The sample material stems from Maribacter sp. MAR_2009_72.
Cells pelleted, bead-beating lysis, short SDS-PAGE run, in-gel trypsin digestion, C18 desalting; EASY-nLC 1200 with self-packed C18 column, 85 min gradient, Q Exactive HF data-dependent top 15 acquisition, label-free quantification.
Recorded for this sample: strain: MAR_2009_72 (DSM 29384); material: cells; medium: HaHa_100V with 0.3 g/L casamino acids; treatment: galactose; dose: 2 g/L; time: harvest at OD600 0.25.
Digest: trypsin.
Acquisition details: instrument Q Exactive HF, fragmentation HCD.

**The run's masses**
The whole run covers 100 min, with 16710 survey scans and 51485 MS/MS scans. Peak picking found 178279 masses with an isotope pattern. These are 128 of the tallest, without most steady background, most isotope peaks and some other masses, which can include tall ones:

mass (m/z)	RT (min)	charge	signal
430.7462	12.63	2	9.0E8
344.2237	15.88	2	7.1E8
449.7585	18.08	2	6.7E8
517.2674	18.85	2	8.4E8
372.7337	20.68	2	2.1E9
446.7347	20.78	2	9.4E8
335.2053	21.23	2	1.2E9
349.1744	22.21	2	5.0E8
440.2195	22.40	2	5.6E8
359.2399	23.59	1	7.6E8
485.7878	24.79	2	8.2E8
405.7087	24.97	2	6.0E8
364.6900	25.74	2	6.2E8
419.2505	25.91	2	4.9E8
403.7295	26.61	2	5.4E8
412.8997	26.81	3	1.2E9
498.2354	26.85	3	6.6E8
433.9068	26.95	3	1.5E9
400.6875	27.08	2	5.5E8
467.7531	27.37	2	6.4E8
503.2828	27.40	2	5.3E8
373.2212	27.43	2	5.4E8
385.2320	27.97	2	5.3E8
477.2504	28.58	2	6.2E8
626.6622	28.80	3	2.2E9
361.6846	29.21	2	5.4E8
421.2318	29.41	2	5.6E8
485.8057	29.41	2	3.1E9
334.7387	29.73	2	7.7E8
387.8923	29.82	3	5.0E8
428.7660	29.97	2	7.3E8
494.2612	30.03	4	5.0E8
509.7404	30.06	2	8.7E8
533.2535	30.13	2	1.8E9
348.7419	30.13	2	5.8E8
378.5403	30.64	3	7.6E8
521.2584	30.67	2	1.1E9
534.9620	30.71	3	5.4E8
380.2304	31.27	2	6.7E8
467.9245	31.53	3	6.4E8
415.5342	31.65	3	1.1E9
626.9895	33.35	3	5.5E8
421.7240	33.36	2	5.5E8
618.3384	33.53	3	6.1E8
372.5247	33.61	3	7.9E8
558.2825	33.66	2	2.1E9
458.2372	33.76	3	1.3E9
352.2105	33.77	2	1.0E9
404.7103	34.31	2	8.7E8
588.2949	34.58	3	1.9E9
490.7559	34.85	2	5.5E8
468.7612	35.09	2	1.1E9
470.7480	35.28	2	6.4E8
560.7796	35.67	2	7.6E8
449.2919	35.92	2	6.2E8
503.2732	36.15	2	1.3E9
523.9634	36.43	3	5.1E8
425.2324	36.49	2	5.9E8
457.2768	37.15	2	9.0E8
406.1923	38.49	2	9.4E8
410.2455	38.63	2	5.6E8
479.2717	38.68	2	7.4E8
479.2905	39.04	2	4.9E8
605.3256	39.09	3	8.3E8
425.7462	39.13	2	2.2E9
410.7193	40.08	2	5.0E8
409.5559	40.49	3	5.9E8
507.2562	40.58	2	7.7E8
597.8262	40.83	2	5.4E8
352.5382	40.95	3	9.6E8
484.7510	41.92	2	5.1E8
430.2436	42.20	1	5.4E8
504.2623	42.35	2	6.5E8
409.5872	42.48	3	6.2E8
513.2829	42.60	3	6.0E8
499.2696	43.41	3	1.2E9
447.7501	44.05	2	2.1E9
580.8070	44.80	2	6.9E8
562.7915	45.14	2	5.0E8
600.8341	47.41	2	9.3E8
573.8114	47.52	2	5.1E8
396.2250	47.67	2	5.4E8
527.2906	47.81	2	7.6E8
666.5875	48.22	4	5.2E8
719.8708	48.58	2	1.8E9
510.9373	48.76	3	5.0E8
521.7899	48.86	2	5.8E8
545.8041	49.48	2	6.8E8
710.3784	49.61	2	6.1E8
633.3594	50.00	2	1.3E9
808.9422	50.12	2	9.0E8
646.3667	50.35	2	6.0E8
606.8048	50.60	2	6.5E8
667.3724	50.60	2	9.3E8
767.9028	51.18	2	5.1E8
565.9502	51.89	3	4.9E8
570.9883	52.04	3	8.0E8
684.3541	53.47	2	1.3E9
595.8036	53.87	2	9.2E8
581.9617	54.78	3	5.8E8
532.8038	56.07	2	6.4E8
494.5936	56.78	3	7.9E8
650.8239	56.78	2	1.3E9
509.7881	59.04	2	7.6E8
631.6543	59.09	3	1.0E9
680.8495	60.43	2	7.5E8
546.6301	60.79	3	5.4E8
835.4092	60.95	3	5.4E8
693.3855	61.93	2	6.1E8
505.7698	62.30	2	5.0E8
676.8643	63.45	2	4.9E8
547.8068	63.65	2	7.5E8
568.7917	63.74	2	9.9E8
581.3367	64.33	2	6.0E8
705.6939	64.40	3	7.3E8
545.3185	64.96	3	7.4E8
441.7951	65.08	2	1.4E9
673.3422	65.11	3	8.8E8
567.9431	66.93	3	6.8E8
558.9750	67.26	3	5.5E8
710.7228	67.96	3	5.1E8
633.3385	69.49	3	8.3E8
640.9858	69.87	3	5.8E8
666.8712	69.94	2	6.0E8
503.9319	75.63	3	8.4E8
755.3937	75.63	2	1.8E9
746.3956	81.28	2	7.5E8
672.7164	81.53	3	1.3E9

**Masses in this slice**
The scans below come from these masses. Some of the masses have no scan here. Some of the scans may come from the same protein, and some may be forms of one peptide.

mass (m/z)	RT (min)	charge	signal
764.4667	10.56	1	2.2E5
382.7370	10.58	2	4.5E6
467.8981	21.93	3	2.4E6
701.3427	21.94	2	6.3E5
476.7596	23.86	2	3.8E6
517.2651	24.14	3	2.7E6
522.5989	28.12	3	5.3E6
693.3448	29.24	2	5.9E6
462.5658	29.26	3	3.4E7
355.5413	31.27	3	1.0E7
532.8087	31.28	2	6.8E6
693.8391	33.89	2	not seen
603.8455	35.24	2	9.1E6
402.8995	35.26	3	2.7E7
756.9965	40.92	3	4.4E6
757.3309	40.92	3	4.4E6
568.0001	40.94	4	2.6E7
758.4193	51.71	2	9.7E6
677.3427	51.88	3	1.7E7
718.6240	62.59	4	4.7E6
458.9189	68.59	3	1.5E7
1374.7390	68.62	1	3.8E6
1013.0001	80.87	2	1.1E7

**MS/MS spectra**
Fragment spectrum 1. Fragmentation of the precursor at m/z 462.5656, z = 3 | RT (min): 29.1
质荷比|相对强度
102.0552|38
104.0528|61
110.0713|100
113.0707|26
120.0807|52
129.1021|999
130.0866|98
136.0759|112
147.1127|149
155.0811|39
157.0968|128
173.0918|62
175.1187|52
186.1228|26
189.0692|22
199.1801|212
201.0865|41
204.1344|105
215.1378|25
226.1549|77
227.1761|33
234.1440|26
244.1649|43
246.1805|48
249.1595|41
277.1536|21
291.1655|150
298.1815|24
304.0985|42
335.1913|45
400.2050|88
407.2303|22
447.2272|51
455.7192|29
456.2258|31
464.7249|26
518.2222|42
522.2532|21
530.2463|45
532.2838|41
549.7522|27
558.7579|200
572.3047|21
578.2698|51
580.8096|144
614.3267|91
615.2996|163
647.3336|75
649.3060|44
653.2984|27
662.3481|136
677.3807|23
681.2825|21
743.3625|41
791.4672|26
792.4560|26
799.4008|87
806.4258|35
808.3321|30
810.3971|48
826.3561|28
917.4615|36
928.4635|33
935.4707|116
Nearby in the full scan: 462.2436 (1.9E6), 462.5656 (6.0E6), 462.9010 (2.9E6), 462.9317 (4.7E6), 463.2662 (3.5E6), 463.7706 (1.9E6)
Suggested sequence: GVLGMEHGNSISGK, firm
Ion assignments: a2 at 129.1021 | y11^2+ at 558.7579 | y12^2+ at 615.2996 | y3 at 291.1655 | y1 at 147.1127 | y7 at 662.3481 | b2 at 157.0968 | y2 at 204.1344 | imm. H at 110.0713 | y1-17 at 130.0866 | y8^2+ at 400.2050 | y8 at 799.4008 | imm. M at 104.0528 | y10^2+ at 530.2463 | imm. E at 102.0552 | y9-18^2+ at 455.7192 | y11-18^2+ at 549.7522 | y9^2+ at 464.7249 | y2-18 at 186.1228 | internal-GM at 189.0692
Likely also present: LLPKEEAGTLTSK, 3+, precursor 462.93. Ions: b2 at 227.1761 | y2 at 234.1440 | y3 at 335.1913 | y7 at 677.3807 | y8 at 806.4258 | y9 at 935.4707

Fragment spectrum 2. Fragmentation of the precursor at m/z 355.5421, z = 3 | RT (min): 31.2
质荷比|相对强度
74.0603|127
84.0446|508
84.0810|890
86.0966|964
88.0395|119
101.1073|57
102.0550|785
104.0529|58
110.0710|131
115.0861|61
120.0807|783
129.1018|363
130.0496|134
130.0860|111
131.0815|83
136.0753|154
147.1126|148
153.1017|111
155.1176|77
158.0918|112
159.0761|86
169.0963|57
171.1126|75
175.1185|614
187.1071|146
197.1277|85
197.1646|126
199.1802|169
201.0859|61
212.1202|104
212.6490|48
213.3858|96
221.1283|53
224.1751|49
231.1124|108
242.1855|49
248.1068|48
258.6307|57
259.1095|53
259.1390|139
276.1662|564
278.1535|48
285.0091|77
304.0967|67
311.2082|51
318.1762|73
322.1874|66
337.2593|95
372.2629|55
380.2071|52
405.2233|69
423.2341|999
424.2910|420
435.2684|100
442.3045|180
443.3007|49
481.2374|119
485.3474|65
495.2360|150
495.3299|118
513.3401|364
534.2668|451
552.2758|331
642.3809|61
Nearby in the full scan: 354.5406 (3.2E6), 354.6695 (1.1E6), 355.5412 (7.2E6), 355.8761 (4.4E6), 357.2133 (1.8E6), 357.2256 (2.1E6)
Suggested sequence: KLISAEFTR, firm
Ion assignments: y3 at 423.2341 | imm. L/I at 86.0966 | imm. K-17 at 84.0810 | imm. E at 102.0550 | imm. F at 120.0807 | y1 at 175.1185 | y2 at 276.1662 | imm. E-18 at 84.0446 | y4-18 at 534.2668 | b4-18 at 424.2910 | b5 at 513.3401 | y4 at 552.2758 | b4 at 442.3045 | y2-17 at 259.1390 | imm. T at 74.0603 | b5-18 at 495.3299 | y1-17 at 158.0918 | y3^2+ at 212.1202 | b3-18 at 337.2593 | internal-SA at 159.0761 | internal-SA-28 at 131.0815 | y3-18 at 405.2233 | a5 at 485.3474 | internal-AE at 201.0859 | b6 at 642.3809 | a1 at 101.1073 | b2 at 242.1855 | b2-18 at 224.1751 | b4-18^2+ at 212.6490

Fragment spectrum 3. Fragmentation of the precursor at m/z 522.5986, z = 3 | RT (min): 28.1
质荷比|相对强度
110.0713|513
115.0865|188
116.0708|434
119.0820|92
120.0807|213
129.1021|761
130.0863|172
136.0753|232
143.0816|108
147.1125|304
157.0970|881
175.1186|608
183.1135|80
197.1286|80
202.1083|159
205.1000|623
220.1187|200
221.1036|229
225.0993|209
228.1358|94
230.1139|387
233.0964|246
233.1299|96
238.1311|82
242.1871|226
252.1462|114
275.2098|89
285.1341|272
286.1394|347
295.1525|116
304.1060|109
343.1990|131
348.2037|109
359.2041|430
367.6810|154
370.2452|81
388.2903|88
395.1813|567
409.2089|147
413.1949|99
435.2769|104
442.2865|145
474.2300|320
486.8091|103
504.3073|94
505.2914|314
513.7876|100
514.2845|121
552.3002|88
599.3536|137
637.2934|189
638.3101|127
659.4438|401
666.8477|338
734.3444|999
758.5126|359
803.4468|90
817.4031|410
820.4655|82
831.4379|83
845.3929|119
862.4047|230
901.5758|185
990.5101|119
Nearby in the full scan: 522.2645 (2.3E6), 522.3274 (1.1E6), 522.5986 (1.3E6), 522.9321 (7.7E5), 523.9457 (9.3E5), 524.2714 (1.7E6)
Suggested sequence: TMTQLKQPYDSPR at M+1, firm
Source protein: Choline dehydrogenase (SAMN05192540_3666, A0A1H4U489, Maribacter dokdonensis)
Ion assignments: y6 at 734.3444 | a2 at 205.1000 | y1 at 175.1186 | y3 at 359.2041 | y11^2+ at 666.8477 | y4 at 474.2300 | b2 at 233.0964 | imm. Y at 136.0753 | y7 at 862.4047 | y5 at 637.2934 | y6^2+ at 367.6810 | internal-TQL at 343.1990 | b11-18^2+ at 638.3101 | a7 at 803.4468 | y9^2+ at 552.3002 | b7 at 831.4379 | internal-QLK at 370.2452

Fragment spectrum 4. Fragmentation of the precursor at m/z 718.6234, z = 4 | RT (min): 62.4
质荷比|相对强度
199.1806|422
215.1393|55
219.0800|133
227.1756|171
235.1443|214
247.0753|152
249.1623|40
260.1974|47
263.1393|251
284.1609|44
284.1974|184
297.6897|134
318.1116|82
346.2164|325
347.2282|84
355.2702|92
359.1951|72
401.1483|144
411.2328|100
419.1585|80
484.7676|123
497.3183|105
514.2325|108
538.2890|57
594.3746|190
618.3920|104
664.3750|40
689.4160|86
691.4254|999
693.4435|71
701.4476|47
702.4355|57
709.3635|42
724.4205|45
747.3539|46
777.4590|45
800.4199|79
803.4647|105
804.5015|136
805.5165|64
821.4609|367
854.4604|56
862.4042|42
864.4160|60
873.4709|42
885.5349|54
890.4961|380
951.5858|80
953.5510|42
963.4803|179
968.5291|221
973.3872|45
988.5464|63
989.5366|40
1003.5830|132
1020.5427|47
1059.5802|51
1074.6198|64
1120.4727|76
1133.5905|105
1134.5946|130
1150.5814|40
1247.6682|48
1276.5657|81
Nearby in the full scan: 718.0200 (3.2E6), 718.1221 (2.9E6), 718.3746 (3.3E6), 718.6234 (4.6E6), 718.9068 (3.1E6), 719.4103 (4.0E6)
Suggested sequence: LIGVFGTNEGRENDPDGFFLPPPKPR at M+2, good
Source protein: Choline dehydrogenase (SAMN05192540_3666, A0A1H4U489, Maribacter dokdonensis)
Ion assignments: y6 at 691.4254 | a2 at 199.1806 | y6^2+ at 346.2164 | y5 at 594.3746 | b3 at 284.1974 | b2 at 227.1756 | y7 at 804.5015 | y5^2+ at 297.6897 | y4 at 497.3183 | y8 at 951.5858 | y4^2+ at 249.1623

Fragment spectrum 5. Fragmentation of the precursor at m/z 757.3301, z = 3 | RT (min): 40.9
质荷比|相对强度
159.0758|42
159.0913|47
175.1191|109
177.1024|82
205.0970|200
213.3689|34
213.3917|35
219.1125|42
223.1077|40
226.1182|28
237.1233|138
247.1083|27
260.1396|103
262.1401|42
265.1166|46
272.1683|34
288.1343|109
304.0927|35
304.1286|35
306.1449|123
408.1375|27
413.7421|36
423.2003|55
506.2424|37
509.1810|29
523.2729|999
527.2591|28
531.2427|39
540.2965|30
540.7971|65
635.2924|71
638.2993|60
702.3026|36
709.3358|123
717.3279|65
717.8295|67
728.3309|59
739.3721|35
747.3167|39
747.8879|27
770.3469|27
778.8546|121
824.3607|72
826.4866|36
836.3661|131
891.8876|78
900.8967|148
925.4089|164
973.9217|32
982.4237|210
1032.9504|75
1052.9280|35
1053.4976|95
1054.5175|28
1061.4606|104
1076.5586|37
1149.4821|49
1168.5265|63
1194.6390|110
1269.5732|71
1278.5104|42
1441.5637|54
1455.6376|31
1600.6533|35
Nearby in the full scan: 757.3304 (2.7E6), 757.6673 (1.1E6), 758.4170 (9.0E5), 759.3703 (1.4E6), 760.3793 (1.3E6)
Suggested sequence: FGTYEDTWTDKTDADPNHR at M+1, firm
Ion assignments: y4 at 523.2729 | y16^2+ at 982.4237 | b2 at 205.0970 | y8 at 925.4089 | y15^2+ at 900.8967 | internal-TY-28 at 237.1233 | y14^2+ at 836.3661 | y6 at 709.3358 | b3 at 306.1449 | y13^2+ at 778.8546 | b3-18 at 288.1343 | y1 at 175.1191 | y18^2+ at 1061.4606 | y9 at 1053.4976 | a2 at 177.1024 | y15-18^2+ at 891.8876 | y17^2+ at 1032.9504 | y7 at 824.3607 | y11 at 1269.5732 | y11^2+ at 635.2924 | y10 at 1168.5265 | y5 at 638.2993 | y12^2+ at 728.3309 | imm. W at 159.0913 | internal-TY at 265.1166 | internal-GT at 159.0758 | y4^2+ at 262.1401 | y4-17 at 506.2424 | y18-17^2+ at 1052.9280 | y16-17^2+ at 973.9217 | y12 at 1455.6376 | y9^2+ at 527.2591 | internal-YED at 408.1375 | y13-17^2+ at 770.3469 | internal-TY-18 at 247.1083

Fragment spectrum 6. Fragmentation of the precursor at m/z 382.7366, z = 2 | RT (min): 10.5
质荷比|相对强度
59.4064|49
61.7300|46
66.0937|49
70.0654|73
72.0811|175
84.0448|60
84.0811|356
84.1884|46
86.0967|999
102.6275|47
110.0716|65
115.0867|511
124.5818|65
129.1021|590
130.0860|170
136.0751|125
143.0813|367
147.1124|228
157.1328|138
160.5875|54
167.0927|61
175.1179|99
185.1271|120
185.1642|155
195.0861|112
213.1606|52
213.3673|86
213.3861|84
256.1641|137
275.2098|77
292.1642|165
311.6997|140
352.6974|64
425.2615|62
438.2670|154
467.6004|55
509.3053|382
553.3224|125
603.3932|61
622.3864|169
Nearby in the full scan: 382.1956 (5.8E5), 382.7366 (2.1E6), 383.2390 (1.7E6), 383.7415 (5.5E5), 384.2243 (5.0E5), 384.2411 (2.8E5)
Suggested sequence: AALAYKK, firm
Ion assignments: imm. L/I at 86.0967 | y1-18 at 129.1021 | a2 at 115.0867 | y4 at 509.3053 | b2 at 143.0813 | imm. K-17 at 84.0811 | y1 at 147.1124 | y1-17 at 130.0860 | y5 at 622.3864 | internal-YK at 292.1642 | y3 at 438.2670 | y5^2+ at 311.6997 | internal-AL-28 at 157.1328 | b3 at 256.1641 | imm. Y at 136.0751 | internal-AL at 185.1271 | y2 at 275.2098

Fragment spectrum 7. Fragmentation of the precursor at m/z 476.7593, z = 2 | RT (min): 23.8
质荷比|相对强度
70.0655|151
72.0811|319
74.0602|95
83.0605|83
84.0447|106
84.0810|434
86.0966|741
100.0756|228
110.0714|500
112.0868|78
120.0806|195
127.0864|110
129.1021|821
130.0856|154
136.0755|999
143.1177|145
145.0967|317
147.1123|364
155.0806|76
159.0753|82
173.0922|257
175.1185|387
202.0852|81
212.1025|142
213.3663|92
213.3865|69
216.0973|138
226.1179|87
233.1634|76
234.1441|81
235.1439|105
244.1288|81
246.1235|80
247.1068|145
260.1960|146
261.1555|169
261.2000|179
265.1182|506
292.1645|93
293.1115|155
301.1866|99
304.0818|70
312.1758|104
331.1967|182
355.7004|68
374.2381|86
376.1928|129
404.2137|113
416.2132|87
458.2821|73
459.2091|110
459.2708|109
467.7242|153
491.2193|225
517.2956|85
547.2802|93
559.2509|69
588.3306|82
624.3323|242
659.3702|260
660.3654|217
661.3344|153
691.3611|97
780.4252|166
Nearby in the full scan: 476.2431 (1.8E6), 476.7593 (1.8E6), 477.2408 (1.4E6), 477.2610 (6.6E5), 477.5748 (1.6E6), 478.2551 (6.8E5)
Suggested sequence: ATGVSYINK, good
Source protein: Choline dehydrogenase (SAMN05192540_3666, A0A1H4U489, Maribacter dokdonensis)
Ion assignments: imm. Y at 136.0755 | y1-18 at 129.1021 | imm. L/I at 86.0966 | imm. K-17 at 84.0810 | y1 at 147.1123 | imm. V at 72.0811 | a2 at 145.0967 | b2 at 173.0922 | y5 at 624.3323 | y2 at 261.1555 | y7 at 780.4252 | y1-17 at 130.0856 | b3-18 at 212.1025 | imm. T at 74.0602 | b5 at 416.2132 | y3 at 374.2381 | y2-17 at 244.1288 | b2-18 at 155.0806
Likely also present: YEAALGAEK, 2+, precursor 476.24. Ions: b2 at 293.1115 | y4 at 404.2137 | y5 at 517.2956 | y6 at 588.3306 | y7 at 659.3702

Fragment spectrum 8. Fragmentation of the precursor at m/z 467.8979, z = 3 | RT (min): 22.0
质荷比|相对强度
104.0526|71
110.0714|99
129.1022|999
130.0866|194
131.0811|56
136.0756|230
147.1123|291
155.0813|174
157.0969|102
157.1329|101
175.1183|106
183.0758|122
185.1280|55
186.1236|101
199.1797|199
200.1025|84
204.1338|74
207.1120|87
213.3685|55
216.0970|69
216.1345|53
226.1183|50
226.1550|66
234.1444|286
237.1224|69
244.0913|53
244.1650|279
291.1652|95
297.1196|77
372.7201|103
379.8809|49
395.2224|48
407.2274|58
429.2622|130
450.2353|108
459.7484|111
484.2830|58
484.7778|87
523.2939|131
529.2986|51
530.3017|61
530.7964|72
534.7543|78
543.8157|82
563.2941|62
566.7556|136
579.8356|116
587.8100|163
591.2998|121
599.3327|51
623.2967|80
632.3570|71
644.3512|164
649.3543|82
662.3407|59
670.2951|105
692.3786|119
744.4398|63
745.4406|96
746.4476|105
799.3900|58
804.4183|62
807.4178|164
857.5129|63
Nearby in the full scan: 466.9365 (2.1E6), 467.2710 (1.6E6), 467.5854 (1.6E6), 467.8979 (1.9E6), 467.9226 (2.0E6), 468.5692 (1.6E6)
Against scan 1, the neutral mass is about 16.00 Da heavier. Recurring here: scan 1's b2, y1, y2, y3 and y7. Moved by the same mass, divided by the ion's charge: scan 1's y11^2+ to 566.7556, y12^2+ to 623.2967.
Suggested sequence: GVLGM[Oxidation]EHGNSISGK, firm
Ion assignments: a2 at 129.1022 | y1 at 147.1123 | y1-17 at 130.0866 | y11^2+ at 566.7556 | y12-64^2+ at 591.2998 | b2 at 157.0969 | y2-18 at 186.1236 | imm. H at 110.0714 | y3 at 291.1652 | y12^2+ at 623.2967 | y11-64^2+ at 534.7543 | y2 at 204.1338 | imm. M at 104.0526 | y7 at 662.3407

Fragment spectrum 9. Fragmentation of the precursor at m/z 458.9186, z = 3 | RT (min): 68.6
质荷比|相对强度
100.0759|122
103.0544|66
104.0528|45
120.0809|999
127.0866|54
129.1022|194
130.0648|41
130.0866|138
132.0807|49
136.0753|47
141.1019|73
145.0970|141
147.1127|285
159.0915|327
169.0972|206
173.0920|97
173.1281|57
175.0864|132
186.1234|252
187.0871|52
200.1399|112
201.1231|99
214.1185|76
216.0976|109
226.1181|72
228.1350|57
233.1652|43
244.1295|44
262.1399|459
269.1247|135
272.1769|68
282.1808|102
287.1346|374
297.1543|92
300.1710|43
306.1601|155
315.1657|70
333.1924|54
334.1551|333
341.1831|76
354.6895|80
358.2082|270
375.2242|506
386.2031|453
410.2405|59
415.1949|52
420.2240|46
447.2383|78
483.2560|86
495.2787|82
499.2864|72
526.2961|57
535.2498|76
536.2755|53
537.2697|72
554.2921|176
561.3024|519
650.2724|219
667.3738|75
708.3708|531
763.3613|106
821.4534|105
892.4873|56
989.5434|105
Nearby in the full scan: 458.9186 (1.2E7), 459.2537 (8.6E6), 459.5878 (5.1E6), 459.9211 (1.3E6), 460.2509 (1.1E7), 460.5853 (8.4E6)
Suggested sequence: ATNVPAIFWLDK, firm
Ion assignments: imm. F at 120.0809 | y5 at 708.3708 | y4 at 561.3024 | y3 at 375.2242 | y2 at 262.1399 | b4 at 386.2031 | b3 at 287.1346 | internal-FW at 334.1551 | imm. W at 159.0915 | y1 at 147.1127 | a4 at 358.2082 | internal-NV-28 at 186.1234 | internal-PA at 169.0972 | y1-18 at 129.1022 | b6 at 554.2921 | internal-FW-28 at 306.1601 | a2 at 145.0970 | y1-17 at 130.0866 | b3-18 at 269.1247 | internal-TN at 216.0976 | y8 at 989.5434 | y6 at 821.4534 | internal-PAI at 282.1808 | b2 at 173.0920 | internal-TNV-18 at 297.1543 | b5 at 483.2560 | y8^2+ at 495.2787 | y5^2+ at 354.6895 | internal-IFW at 447.2383 | internal-NV at 214.1185 | b7 at 667.3738 | internal-PA-28 at 141.1019 | b6-17 at 537.2697 | internal-TNV at 315.1657 | internal-WL-28 at 272.1769 | a6 at 526.2961 | y7 at 892.4873 | internal-WLD at 415.1949 | y2-18 at 244.1295 | internal-WL at 300.1710

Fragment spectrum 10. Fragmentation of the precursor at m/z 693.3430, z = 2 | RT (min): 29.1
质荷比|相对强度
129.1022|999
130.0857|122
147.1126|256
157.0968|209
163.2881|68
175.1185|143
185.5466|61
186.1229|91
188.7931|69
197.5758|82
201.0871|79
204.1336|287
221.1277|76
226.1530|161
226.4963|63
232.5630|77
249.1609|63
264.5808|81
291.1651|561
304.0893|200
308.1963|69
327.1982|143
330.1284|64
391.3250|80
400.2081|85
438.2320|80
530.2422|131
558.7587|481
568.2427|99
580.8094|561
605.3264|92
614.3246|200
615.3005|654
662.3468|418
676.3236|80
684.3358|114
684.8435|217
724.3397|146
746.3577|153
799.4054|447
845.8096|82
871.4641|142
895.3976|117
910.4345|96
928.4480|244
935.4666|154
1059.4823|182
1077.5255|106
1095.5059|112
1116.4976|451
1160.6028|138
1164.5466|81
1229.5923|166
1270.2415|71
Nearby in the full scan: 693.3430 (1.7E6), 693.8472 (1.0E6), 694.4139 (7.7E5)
The same neutral mass as scan 1, in a different charge state and at about the same time. The peaks in common include that scan's y2, y3, y7, y8, y8^2+, y10^2+, y11^2+ and y12^2+.
Suggested sequence: GVLGMEHGNSISGK, firm
Ion assignments: a2 at 129.1022 | y12^2+ at 615.3005 | y3 at 291.1651 | y11^2+ at 558.7587 | y11 at 1116.4976 | y8 at 799.4054 | y7 at 662.3468 | y2 at 204.1336 | y1 at 147.1126 | y9 at 928.4480 | b2 at 157.0968 | y10 at 1059.4823 | y12 at 1229.5923 | b7 at 724.3397 | b4 at 327.1982 | y10^2+ at 530.2422 | y1-17 at 130.0857 | b9 at 895.3976 | precursor-18^2+ at 684.3358 | b11-18 at 1077.5255 | y9-18 at 910.4345 | y6 at 605.3264 | y2-18 at 186.1229 | y8^2+ at 400.2081 | b12-18 at 1164.5466

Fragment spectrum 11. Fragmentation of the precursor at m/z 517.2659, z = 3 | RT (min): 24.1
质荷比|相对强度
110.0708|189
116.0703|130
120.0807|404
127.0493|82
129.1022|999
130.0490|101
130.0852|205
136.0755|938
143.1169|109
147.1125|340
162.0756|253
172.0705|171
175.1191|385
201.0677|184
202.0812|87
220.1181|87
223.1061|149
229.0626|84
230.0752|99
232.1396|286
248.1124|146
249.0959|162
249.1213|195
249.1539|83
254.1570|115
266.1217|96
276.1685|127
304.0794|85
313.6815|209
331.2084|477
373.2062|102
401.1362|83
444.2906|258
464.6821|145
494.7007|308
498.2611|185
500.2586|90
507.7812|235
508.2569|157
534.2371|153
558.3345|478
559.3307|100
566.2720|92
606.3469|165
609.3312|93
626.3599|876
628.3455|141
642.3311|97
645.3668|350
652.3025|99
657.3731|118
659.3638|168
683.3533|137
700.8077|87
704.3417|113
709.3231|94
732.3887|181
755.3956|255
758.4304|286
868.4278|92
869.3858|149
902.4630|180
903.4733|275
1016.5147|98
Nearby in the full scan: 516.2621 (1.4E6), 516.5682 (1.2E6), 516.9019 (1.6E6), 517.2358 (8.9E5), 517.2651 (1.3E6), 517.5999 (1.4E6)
Suggested sequence: QHPNGLGNSSNLVGR, firm
Source protein: Choline dehydrogenase (SAMN05192540_3666, A0A1H4U489, Maribacter dokdonensis)
Ion assignments: y5 at 558.3345 | y3 at 331.2084 | y1 at 175.1191 | y6 at 645.3668 | y2 at 232.1396 | y9 at 903.4733 | y4 at 444.2906 | imm. H at 110.0708 | y7 at 732.3887 | b2-17 at 249.0959 | b5 at 534.2371 | b2-18 at 248.1124 | y6-17 at 628.3455 | b7 at 704.3417 | b2 at 266.1217 | y10-17^2+ at 500.2586

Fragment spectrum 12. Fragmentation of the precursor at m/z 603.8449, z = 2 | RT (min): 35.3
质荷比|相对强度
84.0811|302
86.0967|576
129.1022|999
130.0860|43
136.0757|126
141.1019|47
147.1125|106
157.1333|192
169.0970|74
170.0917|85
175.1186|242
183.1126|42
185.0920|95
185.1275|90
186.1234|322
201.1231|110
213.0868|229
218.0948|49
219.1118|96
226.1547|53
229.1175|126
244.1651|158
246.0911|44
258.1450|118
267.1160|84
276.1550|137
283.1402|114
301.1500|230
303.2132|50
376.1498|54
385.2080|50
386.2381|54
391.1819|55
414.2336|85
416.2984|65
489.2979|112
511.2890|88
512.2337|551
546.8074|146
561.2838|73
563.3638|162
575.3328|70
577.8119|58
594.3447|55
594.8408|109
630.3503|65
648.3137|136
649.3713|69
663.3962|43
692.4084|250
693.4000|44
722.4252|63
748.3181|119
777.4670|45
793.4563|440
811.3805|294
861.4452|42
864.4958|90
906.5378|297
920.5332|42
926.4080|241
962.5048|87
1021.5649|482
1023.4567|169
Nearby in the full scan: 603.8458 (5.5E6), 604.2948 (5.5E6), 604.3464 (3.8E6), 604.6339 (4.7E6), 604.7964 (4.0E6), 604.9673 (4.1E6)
Suggested sequence: GKDLTEFIKR, firm
Ion assignments: imm. L/I at 86.0967 | y8 at 1021.5649 | y6 at 793.4563 | b2 at 186.1234 | imm. K-17 at 84.0811 | y7 at 906.5378 | y5 at 692.4084 | y1 at 175.1186 | b3 at 301.1500 | y4 at 563.3638 | b5^2+ at 258.1450 | b3-18 at 283.1402 | precursor-18^2+ at 594.8408 | y8^2+ at 511.2890 | b4 at 414.2336 | b2-17 at 169.0970 | y9^2+ at 575.3328 | y3 at 416.2984 | a4 at 386.2381 | y2 at 303.2132
Likely also present: IAPDYSGIDEK, 2+, precursor 604.29. Ions: y1 at 147.1125 | b2 at 185.1275 | y2 at 276.1550 | y3 at 391.1819 | y5 at 561.2838 | y7 at 811.3805 | y8 at 926.4080 | y9 at 1023.4567

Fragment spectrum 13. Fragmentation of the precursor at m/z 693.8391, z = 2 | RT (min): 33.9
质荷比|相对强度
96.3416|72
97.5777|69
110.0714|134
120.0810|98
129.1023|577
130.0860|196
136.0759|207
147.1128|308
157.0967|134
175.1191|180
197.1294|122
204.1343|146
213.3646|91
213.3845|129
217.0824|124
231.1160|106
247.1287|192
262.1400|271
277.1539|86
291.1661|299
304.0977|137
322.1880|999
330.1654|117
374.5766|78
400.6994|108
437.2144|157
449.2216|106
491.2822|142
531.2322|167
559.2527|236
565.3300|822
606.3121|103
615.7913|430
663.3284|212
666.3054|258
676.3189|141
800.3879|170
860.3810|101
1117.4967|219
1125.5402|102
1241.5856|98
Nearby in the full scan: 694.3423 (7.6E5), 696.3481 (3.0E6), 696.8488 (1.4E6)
Compared with scan 1, the neutral mass is about 0.99 Da heavier. Recurring here: scan 1's b2, y1, y2 and y3. Moved by the same mass, divided by the ion's charge: scan 1's y7 to 663.3284, y8 to 800.3879, y8^2+ to 400.6994, y11^2+ to 559.2527, y12^2+ to 615.7913.
Suggested sequence: GVLGMEHGN[Deamidated]SISGK, firm
Ion assignments: a2 at 129.1023 | y12^2+ at 615.7913 | y1 at 147.1128 | y3 at 291.1661 | y11^2+ at 559.2527 | y11 at 1117.4967 | y7 at 663.3284 | y1-17 at 130.0860 | y8 at 800.3879 | y2 at 204.1343 | y5 at 491.2822 | imm. H at 110.0714 | b2 at 157.0967 | y8^2+ at 400.6994 | y6 at 606.3121

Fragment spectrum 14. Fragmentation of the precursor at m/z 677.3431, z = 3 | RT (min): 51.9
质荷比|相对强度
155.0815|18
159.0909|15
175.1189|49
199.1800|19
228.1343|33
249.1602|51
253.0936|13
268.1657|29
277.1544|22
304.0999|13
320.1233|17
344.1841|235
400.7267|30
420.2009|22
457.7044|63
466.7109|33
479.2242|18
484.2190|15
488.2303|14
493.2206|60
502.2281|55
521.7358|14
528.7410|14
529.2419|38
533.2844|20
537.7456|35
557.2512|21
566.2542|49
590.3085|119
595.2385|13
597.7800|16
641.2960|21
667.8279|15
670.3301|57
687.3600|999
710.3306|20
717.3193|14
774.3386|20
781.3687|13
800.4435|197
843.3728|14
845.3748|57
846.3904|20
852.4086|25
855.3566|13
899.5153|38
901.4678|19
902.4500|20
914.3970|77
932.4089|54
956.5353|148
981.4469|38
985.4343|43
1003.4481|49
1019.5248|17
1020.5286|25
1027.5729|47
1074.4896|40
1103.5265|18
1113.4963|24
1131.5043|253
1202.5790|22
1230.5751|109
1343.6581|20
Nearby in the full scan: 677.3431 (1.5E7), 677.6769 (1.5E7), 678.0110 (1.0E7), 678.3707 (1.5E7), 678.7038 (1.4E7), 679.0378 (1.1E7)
Suggested sequence: YLHDSTGASAAGVIPGLMNR, firm
Source protein: Choline dehydrogenase (SAMN05192540_3666, A0A1H4U489, Maribacter dokdonensis)
Ion assignments: y6 at 687.3600 | b12 at 1131.5043 | y6^2+ at 344.1841 | y7 at 800.4435 | y9 at 956.5353 | y5 at 590.3085 | b13 at 1230.5751 | b9-18 at 914.3970 | b9-18^2+ at 457.7044 | b10-18^2+ at 493.2206 | y6-17 at 670.3301 | b8 at 845.3748 | b10^2+ at 502.2281 | b9 at 932.4089 | a2 at 249.1602 | b10 at 1003.4481 | y1 at 175.1189 | b12^2+ at 566.2542 | y10 at 1027.5729 | b10-18 at 985.4343 | b11 at 1074.4896 | y8 at 899.5153 | b4 at 529.2419 | b11^2+ at 537.7456 | internal-AGV at 228.1343 | b9^2+ at 466.7109 | y7^2+ at 400.7267 | internal-IPG at 268.1657 | b12-18 at 1113.4963 | y3 at 420.2009 | b2 at 277.1544 | a13 at 1202.5790 | b12-18^2+ at 557.2512 | b7 at 774.3386 | y4 at 533.2844 | b14 at 1343.6581 | internal-PG at 155.0815 | b11-18^2+ at 528.7410 | b6 at 717.3193 | internal-HD at 253.0936

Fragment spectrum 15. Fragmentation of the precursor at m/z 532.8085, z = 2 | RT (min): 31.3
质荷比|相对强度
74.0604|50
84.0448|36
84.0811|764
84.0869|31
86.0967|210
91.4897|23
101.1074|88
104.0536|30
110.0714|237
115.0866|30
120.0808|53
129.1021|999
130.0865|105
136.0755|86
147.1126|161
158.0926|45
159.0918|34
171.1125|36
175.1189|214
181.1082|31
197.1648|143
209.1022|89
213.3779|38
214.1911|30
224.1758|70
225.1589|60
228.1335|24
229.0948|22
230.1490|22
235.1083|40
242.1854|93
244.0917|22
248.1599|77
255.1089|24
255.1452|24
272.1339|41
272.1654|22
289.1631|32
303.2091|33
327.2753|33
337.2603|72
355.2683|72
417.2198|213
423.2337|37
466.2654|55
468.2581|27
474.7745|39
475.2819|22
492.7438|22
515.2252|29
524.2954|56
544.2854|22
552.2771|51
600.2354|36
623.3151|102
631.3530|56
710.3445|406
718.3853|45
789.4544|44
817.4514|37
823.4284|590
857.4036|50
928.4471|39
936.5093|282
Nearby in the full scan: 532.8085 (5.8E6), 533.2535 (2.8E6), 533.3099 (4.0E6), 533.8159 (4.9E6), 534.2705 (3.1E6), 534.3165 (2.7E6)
Same neutral mass as scan 2, at another charge and at about the same time. Shared peaks include that scan's b2, y1, y3 and y4.
Suggested sequence: KLISAEFTR, firm
Ion assignments: imm. K-17 at 84.0811 | y7 at 823.4284 | y6 at 710.3445 | y8 at 936.5093 | y1 at 175.1189 | imm. L/I at 86.0967 | y5 at 623.3151 | b2 at 242.1854 | a1 at 101.1074 | b3 at 355.2683 | b3-18 at 337.2603 | b2-18 at 224.1758 | b2-17 at 225.1589 | precursor-17^2+ at 524.2954 | imm. F at 120.0808 | y4 at 552.2771 | imm. T at 74.0604 | y1-17 at 158.0926 | b7 at 789.4544 | y3 at 423.2337 | imm. E-18 at 84.0448 | a3 at 327.2753 | a2 at 214.1911

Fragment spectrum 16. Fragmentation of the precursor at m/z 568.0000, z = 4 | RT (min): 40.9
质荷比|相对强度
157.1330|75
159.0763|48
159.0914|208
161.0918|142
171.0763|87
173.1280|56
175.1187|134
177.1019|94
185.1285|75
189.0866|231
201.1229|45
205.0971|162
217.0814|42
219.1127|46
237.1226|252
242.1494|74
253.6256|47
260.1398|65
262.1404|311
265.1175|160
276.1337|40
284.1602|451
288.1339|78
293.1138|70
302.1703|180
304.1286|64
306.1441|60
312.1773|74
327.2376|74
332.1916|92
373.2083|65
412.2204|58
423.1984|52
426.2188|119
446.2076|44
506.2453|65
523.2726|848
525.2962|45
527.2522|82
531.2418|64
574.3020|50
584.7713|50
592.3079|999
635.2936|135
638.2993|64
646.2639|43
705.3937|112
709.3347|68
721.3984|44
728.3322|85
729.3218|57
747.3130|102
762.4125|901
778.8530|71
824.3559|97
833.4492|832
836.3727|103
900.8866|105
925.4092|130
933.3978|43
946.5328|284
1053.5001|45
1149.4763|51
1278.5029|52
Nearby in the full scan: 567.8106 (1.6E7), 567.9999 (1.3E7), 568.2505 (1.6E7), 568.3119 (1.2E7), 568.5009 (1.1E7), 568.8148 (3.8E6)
Suggested sequence: FGTYEDTWTDKTDADPNHR, firm
Ion assignments: y4 at 523.2726 | y4^2+ at 262.1404 | imm. W at 159.0914 | b2 at 205.0971 | y11^2+ at 635.2936 | y1 at 175.1187 | y8 at 925.4092 | y3 at 426.2188 | y15^2+ at 900.8866 | y14^2+ at 836.3727 | y7 at 824.3559 | a2 at 177.1019 | y12^2+ at 728.3322 | y9^2+ at 527.2522 | b3-18 at 288.1339 | y2 at 312.1773 | y13^2+ at 778.8530 | y6 at 709.3347 | y4-17 at 506.2453 | y5 at 638.2993 | b3 at 306.1441 | y10^2+ at 584.7713 | y4-17^2+ at 253.6256 | y9 at 1053.5001
Likely also present: TSLAGLPYGGAK, 2+, precursor 567.81. Ions: b2 at 189.0866 | b3 at 302.1703 | y4 at 332.1916 | b4 at 373.2083 | y6 at 592.3079 | y7 at 705.3937 | y8 at 762.4125 | y9 at 833.4492 | y10 at 946.5328

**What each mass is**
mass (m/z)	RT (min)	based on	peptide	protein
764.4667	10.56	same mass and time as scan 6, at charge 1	AALAYKK	-
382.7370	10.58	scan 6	AALAYKK	-
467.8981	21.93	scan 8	GVLGM[Oxidation]EHGNSISGK	-
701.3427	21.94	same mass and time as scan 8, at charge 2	GVLGM[Oxidation]EHGNSISGK	-
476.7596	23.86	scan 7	ATGVSYINK	Choline dehydrogenase (A0A1H4U489)
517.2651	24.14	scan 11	QHPNGLGNSSNLVGR	Choline dehydrogenase (A0A1H4U489)
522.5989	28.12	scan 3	TMTQLKQPYDSPR at M+1	Choline dehydrogenase (A0A1H4U489)
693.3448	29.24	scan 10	GVLGMEHGNSISGK	-
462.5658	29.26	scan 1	GVLGMEHGNSISGK	-
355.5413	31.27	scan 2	KLISAEFTR	-
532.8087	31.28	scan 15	KLISAEFTR	-
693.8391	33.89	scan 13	GVLGMEHGN[Deamidated]SISGK	-
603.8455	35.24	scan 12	GKDLTEFIKR	-
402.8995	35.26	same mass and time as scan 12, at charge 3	GKDLTEFIKR	-
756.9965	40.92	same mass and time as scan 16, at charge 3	FGTYEDTWTDKTDADPNHR	-
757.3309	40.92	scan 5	FGTYEDTWTDKTDADPNHR at M+1	-
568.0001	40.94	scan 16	FGTYEDTWTDKTDADPNHR	-
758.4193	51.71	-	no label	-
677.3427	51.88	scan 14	YLHDSTGASAAGVIPGLMNR	Choline dehydrogenase (A0A1H4U489)
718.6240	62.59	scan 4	LIGVFGTNEGRENDPDGFFLPPPKPR at M+2	Choline dehydrogenase (A0A1H4U489)
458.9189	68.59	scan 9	ATNVPAIFWLDK	-
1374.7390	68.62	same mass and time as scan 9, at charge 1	ATNVPAIFWLDK	-
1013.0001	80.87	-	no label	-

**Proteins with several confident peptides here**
- Scans 3, 4, 7, 11 and 14: 5 peptides of Choline dehydrogenase (SAMN05192540_3666, A0A1H4U489, Maribacter dokdonensis). These scans cover residues 51-63, 153-178, 266-274 and 307-341 of its 573 residues.